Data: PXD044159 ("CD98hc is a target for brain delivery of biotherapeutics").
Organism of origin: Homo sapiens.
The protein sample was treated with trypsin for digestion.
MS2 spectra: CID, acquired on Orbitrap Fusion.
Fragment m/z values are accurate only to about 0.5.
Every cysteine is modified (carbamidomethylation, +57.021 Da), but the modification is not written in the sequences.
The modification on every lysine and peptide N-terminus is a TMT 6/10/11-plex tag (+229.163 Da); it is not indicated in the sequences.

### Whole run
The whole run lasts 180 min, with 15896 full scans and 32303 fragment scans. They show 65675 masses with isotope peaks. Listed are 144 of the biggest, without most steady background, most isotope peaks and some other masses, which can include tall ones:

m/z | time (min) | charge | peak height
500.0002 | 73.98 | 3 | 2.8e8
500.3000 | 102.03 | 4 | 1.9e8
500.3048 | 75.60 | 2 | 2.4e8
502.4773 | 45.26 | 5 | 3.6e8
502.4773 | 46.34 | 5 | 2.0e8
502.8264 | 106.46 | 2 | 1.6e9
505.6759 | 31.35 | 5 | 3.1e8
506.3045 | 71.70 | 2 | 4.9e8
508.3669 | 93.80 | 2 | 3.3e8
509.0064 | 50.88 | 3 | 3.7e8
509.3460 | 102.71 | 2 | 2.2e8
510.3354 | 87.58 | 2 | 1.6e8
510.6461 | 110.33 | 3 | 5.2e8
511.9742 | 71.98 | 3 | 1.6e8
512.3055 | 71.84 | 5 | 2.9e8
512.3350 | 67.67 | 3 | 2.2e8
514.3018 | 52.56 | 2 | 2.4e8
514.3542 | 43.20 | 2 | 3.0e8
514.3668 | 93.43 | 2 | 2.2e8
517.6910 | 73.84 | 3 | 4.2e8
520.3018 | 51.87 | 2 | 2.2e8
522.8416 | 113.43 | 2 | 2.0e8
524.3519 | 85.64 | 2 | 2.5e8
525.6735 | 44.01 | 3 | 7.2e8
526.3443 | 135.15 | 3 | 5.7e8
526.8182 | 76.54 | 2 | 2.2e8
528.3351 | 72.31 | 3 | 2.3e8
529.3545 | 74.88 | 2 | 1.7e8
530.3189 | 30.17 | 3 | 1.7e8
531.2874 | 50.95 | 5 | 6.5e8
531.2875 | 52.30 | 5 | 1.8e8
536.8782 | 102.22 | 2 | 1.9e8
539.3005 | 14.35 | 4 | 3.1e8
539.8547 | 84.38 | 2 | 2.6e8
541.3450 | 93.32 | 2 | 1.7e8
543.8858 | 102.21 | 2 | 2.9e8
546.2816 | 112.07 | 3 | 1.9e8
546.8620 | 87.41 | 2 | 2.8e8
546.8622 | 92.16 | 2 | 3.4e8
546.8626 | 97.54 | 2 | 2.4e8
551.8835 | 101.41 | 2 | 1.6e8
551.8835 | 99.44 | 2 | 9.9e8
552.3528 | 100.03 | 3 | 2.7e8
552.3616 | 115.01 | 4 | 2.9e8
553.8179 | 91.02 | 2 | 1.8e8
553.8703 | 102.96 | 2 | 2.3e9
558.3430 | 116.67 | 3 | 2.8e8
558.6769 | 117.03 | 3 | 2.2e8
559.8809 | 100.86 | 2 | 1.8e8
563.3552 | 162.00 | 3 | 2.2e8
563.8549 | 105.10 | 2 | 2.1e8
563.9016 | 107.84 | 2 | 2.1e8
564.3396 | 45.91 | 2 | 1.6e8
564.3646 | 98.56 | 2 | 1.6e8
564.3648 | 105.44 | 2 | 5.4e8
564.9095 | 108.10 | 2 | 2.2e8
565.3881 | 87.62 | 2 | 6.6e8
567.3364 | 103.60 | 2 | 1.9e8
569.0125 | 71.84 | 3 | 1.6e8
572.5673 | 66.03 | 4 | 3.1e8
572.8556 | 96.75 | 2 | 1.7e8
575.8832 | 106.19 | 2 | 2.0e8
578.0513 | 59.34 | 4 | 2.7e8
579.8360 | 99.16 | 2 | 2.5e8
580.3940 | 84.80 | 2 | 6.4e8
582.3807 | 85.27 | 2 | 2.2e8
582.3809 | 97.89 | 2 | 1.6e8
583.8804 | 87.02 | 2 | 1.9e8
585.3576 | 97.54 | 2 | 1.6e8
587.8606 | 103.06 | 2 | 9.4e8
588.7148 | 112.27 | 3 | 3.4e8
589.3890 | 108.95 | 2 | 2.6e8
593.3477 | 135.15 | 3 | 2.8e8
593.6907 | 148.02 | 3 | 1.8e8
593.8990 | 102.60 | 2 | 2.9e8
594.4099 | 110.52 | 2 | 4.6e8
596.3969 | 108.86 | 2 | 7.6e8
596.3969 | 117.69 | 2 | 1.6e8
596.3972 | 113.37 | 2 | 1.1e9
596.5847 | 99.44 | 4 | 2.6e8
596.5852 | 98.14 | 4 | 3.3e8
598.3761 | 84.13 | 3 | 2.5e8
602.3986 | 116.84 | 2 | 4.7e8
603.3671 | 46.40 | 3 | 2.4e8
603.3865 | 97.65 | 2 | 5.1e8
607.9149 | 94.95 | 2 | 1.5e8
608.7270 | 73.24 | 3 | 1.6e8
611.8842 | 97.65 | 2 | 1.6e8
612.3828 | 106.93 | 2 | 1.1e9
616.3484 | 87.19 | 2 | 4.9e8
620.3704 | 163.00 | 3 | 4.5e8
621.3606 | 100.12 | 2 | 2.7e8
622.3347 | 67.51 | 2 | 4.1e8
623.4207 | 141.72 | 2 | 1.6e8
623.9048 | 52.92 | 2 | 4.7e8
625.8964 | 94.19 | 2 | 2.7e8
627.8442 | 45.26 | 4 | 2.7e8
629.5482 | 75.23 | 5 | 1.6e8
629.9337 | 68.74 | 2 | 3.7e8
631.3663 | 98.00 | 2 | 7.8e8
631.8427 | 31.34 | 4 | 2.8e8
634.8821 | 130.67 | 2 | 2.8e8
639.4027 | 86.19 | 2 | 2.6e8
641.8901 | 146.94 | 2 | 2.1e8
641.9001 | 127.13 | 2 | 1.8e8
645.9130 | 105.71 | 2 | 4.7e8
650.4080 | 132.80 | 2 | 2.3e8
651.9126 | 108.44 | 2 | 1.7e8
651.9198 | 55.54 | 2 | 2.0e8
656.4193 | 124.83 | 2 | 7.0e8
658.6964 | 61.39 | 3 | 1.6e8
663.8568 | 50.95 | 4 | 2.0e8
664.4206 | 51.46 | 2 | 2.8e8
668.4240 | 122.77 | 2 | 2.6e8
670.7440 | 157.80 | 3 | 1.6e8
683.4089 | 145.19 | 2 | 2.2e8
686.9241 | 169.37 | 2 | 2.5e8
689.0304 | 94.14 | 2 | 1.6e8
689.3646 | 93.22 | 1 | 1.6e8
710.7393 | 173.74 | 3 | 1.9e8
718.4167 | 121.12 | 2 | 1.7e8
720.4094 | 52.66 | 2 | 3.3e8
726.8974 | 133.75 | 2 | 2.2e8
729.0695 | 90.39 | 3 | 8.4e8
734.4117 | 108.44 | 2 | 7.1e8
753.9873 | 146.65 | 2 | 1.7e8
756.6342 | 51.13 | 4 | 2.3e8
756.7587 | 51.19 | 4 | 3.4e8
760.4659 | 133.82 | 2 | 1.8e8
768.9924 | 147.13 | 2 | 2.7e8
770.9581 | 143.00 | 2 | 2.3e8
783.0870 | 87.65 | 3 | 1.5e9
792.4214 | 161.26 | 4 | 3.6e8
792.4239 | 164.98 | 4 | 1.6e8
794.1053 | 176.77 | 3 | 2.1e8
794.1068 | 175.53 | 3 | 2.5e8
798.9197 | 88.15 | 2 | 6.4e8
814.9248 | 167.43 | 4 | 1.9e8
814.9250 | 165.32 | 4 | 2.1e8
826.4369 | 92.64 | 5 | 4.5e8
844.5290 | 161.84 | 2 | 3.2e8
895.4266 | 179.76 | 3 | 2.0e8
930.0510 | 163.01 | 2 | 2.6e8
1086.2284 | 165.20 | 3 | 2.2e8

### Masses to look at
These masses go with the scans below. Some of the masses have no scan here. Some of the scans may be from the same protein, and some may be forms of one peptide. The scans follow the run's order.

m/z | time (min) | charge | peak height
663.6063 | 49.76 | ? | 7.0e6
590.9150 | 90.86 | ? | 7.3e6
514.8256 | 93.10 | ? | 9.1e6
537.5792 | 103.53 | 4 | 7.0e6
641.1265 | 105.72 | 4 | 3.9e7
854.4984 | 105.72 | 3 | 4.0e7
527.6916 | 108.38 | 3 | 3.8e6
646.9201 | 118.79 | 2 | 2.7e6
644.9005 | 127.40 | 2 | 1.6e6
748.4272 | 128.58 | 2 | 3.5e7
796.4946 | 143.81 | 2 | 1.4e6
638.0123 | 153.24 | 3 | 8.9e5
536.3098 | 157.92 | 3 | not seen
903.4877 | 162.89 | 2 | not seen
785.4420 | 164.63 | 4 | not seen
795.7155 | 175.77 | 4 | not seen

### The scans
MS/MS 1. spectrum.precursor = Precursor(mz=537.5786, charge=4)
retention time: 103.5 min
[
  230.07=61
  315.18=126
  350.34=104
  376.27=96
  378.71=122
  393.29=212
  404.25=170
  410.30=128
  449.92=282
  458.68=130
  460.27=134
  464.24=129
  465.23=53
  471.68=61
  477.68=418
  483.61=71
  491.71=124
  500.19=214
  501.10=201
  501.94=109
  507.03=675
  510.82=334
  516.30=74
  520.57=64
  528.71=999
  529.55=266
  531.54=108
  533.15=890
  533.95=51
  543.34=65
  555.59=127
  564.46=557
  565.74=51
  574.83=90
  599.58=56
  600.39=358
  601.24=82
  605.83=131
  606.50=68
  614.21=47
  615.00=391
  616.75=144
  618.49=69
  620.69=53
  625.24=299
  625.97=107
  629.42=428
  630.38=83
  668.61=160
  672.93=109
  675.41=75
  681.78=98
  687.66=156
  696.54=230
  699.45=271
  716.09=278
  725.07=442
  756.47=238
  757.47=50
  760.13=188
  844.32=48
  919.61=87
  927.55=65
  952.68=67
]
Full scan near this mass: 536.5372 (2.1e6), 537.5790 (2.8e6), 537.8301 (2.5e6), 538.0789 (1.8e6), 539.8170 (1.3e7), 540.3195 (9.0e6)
Labelled peaks: 533.15 -> precursor-H2O++++, 564.46 -> y8++, 725.07 -> y11++, 629.42 -> y4, 615.00 -> y9++, 600.39 -> b4, 510.82 -> b8++, 625.24 -> b10++, 449.92 -> y6++, 699.45 -> b5, 756.47 -> b6, 696.54 -> y10++, 393.29 -> y5++, 760.13 -> b12++, 315.18 -> y4++, 672.93 -> b11-H2O++, 681.78 -> b11++, 376.27 -> y1, 574.83 -> b9++, 919.61 -> b7, 630.38 -> y4 iso1, 601.24 -> b4 iso1, 543.34 -> b3, 757.47 -> b6 iso1
Hits:
#1 SLIGVGYTQTLRPGVK 99%
From: Non-selective voltage-gated ion channel VDAC2 (VDAC2, P45880)

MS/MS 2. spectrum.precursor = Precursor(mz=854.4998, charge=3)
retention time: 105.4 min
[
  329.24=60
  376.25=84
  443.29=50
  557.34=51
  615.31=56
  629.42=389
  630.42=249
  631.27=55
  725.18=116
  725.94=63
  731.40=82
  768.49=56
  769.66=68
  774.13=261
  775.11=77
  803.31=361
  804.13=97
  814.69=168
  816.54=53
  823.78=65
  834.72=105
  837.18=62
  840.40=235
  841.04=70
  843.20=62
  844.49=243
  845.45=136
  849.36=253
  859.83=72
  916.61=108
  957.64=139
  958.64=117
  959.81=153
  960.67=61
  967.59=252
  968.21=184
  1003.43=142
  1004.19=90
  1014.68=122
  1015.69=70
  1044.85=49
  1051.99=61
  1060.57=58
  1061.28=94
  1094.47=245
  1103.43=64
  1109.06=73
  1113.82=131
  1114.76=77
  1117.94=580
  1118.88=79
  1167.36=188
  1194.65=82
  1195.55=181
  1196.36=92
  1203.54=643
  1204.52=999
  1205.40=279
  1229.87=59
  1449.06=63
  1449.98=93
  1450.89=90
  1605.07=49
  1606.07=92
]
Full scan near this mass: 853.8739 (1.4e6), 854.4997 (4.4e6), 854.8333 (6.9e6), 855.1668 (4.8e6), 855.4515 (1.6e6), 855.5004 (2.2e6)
Relative to scan 1, the neutral mass is about 414.19 Da heavier. Shared peaks include that scan's y1, y4 and y11++. Shifted by that mass: that scan's b3 to 957.64 (b7 here), b4 to 1014.68 (b8 here), b5 to 1113.82 (b9 here).
Labelled peaks: 629.42 -> y4, 803.31 -> y13++, 844.49 -> b6, 959.81 -> y16++, 1003.43 -> y17++, 957.64 -> b7, 845.45 -> b6 iso1, 1113.82 -> b9, 1014.68 -> b8, 725.18 -> y11++, 376.25 -> y1, 731.40 -> b5, 1114.76 -> b9 iso1, 859.83 -> y14++, 1449.06 -> y11, 329.24 -> b1, 1060.57 -> y18++, 768.49 -> y5-NH3, 816.54 -> a6, 557.34 -> b3, 443.29 -> b2, 1605.07 -> y13
Hits:
#1 VNNSSLIGVGYTQTLRPGVK 99%
From: Non-selective voltage-gated ion channel VDAC2 (VDAC2, P45880)

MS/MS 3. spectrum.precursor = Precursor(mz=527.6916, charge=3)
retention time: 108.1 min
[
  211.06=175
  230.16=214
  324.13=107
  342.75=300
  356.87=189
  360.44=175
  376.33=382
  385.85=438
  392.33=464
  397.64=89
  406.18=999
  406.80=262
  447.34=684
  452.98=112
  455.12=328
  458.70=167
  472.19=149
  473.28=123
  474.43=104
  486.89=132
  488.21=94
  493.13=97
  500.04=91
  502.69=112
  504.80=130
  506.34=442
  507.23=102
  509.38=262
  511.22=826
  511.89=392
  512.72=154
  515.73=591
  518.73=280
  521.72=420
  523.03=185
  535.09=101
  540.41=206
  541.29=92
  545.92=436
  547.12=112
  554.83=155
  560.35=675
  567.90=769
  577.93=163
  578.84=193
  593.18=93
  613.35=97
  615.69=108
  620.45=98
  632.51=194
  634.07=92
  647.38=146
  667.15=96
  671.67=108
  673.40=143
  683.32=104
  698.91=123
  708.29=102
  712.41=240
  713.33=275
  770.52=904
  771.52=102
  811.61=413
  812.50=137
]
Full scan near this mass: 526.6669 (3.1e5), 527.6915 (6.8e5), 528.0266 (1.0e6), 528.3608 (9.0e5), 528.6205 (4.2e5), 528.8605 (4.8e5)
Labelled peaks: 406.18 -> b5++, 770.52 -> y5, 511.22 -> b7++, 567.90 -> b8++, 447.34 -> y2, 560.35 -> y3, 385.85 -> y5++, 521.72 -> precursor-H2O+++, 811.61 -> b5, 376.33 -> y1, 455.12 -> b6++, 712.41 -> b4, 356.87 -> b4++, 673.40 -> y4, 812.50 -> b5 iso1, 771.52 -> y5 iso1
Hits:
#1 RVNIVPILAK 99%
From: Septin-4 (SEPTIN4, O43236)

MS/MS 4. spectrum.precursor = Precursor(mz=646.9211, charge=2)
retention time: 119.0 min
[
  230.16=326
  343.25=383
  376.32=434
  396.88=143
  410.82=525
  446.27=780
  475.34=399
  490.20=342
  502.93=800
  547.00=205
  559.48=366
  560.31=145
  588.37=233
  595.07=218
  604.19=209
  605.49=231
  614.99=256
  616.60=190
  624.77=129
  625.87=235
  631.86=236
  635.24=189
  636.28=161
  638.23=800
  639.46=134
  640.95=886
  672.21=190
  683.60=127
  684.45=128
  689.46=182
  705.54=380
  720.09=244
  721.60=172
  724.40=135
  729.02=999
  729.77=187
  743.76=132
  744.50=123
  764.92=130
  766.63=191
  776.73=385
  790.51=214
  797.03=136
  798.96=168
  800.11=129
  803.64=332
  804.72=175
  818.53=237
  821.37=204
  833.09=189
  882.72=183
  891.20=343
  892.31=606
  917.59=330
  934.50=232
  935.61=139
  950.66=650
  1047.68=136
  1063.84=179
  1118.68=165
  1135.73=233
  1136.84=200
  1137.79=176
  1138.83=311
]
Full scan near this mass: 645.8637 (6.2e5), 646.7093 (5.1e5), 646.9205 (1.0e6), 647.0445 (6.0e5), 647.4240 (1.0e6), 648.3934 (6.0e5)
Labelled peaks: 638.23 -> precursor-H2O++, 950.66 -> y6, 376.32 -> y1, 475.34 -> y2, 343.25 -> b1, 705.54 -> b4, 803.64 -> y5, 917.59 -> b6, 818.53 -> b5, 588.37 -> y3, 790.51 -> a5, 689.46 -> y4, 804.72 -> y5 iso1
Hits:
#1 LFNTIVK 99%
From: Ras GTPase-activating protein 2 (RASA2, Q15283)

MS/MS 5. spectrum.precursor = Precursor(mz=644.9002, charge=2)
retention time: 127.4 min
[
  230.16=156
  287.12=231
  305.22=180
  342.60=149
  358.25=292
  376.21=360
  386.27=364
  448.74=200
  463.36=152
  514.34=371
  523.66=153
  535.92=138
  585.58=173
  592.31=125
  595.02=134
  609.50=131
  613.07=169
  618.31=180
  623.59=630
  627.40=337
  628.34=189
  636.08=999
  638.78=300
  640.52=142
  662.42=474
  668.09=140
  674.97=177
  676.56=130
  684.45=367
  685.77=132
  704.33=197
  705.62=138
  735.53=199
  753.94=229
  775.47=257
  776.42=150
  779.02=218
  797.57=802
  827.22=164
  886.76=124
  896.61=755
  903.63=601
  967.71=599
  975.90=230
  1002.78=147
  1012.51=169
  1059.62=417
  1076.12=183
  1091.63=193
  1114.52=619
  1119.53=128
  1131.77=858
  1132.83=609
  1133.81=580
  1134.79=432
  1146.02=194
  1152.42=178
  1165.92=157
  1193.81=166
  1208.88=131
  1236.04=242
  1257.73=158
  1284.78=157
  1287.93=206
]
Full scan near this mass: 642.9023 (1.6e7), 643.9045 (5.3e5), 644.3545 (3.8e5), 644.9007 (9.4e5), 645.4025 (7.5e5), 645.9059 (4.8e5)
Labelled peaks: 636.08 -> precursor-H2O++, 797.57 -> b6, 896.61 -> b7, 903.63 -> y8, 967.71 -> b8, 662.42 -> y6, 514.34 -> b3, 684.45 -> b5, 386.27 -> b2, 376.21 -> y3-NH3, 627.40 -> b4, 358.25 -> a2, 775.47 -> y7, 287.12 -> b1, 305.22 -> y2-NH3, 776.42 -> y7 iso1, 609.50 -> b4-H2O
Hits:
#1 GVQLGLVAFR 99%
From: Mitochondrial chaperone BCS1 (BCS1L, Q9Y276)

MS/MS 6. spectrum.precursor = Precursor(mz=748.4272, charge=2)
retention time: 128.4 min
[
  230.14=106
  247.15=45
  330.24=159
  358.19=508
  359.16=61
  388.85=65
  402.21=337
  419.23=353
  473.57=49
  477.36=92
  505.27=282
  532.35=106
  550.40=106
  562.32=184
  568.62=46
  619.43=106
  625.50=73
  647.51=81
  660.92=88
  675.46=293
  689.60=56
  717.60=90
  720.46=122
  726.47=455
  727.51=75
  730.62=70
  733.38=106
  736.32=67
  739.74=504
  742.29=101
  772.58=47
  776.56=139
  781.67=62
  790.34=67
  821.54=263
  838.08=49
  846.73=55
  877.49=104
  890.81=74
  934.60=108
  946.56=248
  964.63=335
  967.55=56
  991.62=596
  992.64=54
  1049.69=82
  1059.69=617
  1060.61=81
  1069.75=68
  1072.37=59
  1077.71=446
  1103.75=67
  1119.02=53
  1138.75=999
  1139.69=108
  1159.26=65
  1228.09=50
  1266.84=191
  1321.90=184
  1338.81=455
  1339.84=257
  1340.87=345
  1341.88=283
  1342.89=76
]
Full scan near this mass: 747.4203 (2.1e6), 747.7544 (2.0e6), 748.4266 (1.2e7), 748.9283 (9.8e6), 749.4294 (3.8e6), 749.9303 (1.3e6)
Labelled peaks: 1138.75 -> y10, 1059.69 -> b8-H2O, 991.62 -> y9, 358.19 -> b1, 739.74 -> precursor-H2O++, 1077.71 -> b8, 419.23 -> y3, 964.63 -> b7, 675.46 -> b4, 505.27 -> b2, 821.54 -> y7, 946.56 -> b7-H2O, 562.32 -> b3, 1321.90 -> b10, 330.24 -> a1, 776.56 -> b5, 720.46 -> y6, 934.60 -> y8, 1139.69 -> y10 iso1, 619.43 -> y5, 532.35 -> y4, 877.49 -> b6, 477.36 -> a2, 1049.69 -> a8, 647.51 -> a4, 359.16 -> b1 iso1, 992.64 -> y9 iso1
Hits:
#1 QFGLTTSIPFR 99%
From: Laminin subunit alpha-2 (LAMA2, P24043)

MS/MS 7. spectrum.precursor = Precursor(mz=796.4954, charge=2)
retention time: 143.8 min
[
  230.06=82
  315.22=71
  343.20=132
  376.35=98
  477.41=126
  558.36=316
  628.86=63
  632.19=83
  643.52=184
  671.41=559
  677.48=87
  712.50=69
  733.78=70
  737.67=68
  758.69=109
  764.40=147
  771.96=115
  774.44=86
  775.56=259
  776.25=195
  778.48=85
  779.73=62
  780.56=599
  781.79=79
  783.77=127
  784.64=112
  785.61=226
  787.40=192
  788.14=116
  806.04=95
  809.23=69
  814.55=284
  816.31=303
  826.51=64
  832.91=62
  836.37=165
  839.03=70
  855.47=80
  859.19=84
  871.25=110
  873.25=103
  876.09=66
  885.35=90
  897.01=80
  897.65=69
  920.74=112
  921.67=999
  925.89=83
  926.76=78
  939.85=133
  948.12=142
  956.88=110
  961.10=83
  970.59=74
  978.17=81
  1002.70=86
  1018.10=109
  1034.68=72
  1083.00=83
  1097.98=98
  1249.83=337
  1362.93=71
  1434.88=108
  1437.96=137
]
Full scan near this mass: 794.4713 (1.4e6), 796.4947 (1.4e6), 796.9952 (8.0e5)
Labelled peaks: 921.67 -> y6, 671.41 -> b4, 1249.83 -> y9, 558.36 -> b3, 787.40 -> precursor-H2O++, 643.52 -> a4, 343.20 -> b1, 477.41 -> y2, 376.35 -> y1, 677.48 -> y4, 1002.70 -> b7, 1034.68 -> y7, 315.22 -> a1, 897.65 -> b6-H2O
Hits:
#1 ITNIPFSITK 99%
From: RNA-binding protein 12 (RBM12, Q9NTZ6)

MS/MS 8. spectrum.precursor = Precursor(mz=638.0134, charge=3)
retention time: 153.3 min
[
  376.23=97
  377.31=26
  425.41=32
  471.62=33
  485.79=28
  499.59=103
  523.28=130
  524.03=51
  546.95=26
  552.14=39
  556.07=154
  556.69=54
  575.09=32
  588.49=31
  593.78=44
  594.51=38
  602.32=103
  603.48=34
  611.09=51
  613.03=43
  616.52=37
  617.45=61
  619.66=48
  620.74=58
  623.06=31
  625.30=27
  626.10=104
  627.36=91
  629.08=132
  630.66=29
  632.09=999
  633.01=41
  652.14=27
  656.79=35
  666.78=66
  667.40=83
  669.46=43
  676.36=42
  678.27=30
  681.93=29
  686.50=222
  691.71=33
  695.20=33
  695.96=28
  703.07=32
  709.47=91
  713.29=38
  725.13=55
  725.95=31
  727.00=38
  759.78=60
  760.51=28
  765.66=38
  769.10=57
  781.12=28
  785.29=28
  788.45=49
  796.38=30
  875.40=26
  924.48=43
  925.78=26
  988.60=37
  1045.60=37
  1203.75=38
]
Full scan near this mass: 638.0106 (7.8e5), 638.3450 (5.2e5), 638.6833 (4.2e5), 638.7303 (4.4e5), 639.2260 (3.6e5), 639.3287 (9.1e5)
Labelled peaks: 632.09 -> precursor-H2O+++, 686.50 -> b10-H2O++, 523.28 -> y2, 602.32 -> b9++, 376.23 -> y1, 709.47 -> y3, 788.45 -> b4, 924.48 -> y6, 1203.75 -> b9, 1045.60 -> b7, 988.60 -> b6, 875.40 -> b5, 377.31 -> y1 iso1
Hits:
#1 QLWMSLGGTWM[Oxidation]K 99%
From: Epidermal growth factor receptor kinase substrate 8 (EPS8, Q12929)

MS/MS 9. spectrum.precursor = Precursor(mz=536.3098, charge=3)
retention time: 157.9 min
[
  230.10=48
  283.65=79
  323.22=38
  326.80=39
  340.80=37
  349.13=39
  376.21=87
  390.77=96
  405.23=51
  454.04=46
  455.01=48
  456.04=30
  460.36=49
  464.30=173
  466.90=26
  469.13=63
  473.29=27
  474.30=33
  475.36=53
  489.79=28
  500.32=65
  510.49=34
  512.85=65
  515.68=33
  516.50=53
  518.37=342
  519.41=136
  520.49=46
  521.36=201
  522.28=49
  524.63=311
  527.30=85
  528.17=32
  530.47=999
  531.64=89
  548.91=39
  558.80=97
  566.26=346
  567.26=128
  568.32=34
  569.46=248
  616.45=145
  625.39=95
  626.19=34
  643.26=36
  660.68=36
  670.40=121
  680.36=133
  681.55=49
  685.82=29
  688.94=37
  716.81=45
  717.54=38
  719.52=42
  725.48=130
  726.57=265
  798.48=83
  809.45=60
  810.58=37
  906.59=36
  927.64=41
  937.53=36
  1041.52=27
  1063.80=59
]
Labelled peaks: 530.47 -> precursor-H2O+++, 566.26 -> y4, 569.46 -> b3, 521.36 -> b7++, 464.30 -> b6++, 680.36 -> y5, 567.26 -> y4 iso1, 670.40 -> b4, 390.77 -> b5-H2O++, 798.48 -> b5, 283.65 -> y4++, 809.45 -> y6, 405.23 -> y6++, 681.55 -> y5 iso1, 927.64 -> b6, 810.58 -> y6 iso1, 340.80 -> y5++, 937.53 -> y7, 1041.52 -> b7
Hits:
#1 ILLTQENPFFR 99%
From: RNA cytosine C(5)-methyltransferase NSUN2 (NSUN2, Q08J23)

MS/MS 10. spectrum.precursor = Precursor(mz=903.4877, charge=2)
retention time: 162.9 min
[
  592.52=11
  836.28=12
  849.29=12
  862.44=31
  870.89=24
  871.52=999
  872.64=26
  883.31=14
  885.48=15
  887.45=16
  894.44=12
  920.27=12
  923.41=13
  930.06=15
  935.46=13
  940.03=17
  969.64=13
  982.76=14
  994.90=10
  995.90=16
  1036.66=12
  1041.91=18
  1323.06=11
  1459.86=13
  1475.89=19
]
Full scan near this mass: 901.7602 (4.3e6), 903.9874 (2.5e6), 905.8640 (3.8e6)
Labelled peaks: nothing assigned
Hits:
#1 TFSSSALLM[Oxidation]YLATR 90%
From: Laminin subunit alpha-2 (LAMA2, P24043)

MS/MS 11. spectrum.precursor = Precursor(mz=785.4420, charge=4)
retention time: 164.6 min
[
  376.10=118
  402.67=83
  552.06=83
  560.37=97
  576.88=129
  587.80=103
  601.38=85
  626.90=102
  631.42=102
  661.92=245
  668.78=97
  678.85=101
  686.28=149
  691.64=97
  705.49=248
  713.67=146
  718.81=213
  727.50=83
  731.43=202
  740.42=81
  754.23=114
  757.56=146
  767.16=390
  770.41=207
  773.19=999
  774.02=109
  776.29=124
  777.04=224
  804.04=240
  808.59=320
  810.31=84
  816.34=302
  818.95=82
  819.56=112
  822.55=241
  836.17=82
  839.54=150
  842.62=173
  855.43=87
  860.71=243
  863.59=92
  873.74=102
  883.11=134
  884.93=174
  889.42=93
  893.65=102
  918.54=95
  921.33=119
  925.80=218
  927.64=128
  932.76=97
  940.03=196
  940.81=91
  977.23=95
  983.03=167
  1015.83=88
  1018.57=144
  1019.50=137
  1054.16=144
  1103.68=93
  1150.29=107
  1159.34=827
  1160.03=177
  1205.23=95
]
Labelled peaks: nothing assigned
Hits: no reliable match

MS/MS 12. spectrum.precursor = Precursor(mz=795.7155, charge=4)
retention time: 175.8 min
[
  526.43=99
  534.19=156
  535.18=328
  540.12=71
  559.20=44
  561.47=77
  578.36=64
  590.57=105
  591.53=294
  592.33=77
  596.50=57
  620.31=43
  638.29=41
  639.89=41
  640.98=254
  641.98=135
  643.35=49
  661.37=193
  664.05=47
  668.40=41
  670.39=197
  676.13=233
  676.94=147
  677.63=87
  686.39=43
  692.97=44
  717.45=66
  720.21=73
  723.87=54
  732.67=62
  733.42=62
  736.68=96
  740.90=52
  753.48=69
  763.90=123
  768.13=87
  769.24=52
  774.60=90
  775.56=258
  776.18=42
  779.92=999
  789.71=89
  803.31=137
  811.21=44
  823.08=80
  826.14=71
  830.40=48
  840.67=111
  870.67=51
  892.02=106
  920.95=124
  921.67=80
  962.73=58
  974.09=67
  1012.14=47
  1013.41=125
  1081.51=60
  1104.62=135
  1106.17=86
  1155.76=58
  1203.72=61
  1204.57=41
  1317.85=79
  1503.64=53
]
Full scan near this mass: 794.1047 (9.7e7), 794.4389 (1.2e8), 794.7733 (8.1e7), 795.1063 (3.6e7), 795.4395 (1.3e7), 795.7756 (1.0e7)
Labelled peaks: 670.39 -> b7++, 661.37 -> y4, 1013.41 -> b14++, 920.95 -> y15++, 840.67 -> b18+++, 590.57 -> y3, 774.60 -> y5, 768.13 -> y19+++, 823.08 -> y13++, 578.36 -> y8++, 1203.72 -> b17++, 1155.76 -> y8, 870.67 -> b11++
Hits:
#1 KYETVIM[Oxidation]PVFGIATPFHIATIK 99%
From: FACT complex subunit SPT16 (SUPT16H, Q9Y5B9)

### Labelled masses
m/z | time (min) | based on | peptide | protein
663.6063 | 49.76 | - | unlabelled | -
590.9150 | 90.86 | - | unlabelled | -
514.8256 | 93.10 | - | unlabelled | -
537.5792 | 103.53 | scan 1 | SLIGVGYTQTLRPGVK | VDAC2
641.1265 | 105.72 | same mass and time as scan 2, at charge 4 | VNNSSLIGVGYTQTLRPGVK | VDAC2
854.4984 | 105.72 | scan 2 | VNNSSLIGVGYTQTLRPGVK | VDAC2
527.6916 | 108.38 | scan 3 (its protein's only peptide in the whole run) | RVNIVPILAK | SEPTIN4 (rests on one peptide)
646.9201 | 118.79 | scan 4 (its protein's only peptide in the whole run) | LFNTIVK | RASA2 (rests on one peptide)
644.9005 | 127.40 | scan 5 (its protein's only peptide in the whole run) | GVQLGLVAFR | BCS1L (rests on one peptide)
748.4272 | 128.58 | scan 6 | QFGLTTSIPFR | LAMA2
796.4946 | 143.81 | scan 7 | ITNIPFSITK | RBM12
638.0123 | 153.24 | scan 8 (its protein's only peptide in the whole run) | QLWMSLGGTWM[Oxidation]K | EPS8 (rests on one peptide)
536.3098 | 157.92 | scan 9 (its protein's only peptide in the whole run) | ILLTQENPFFR | NSUN2 (rests on one peptide)
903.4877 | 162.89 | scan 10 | TFSSSALLM[Oxidation]YLATR | LAMA2
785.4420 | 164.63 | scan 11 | unlabelled | -
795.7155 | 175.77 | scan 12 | KYETVIM[Oxidation]PVFGIATPFHIATIK | SUPT16H

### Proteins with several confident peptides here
- Scans 1 and 2: 2 peptides of Non-selective voltage-gated ion channel VDAC2 (VDAC2, P45880). These scans cover residues 248-267 of its 294 residues.
- Scans 6 and 10: 2 peptides of Laminin subunit alpha-2 (LAMA2, P24043). These scans cover residues 2370-2383 and 3075-3085 of its 3122 residues.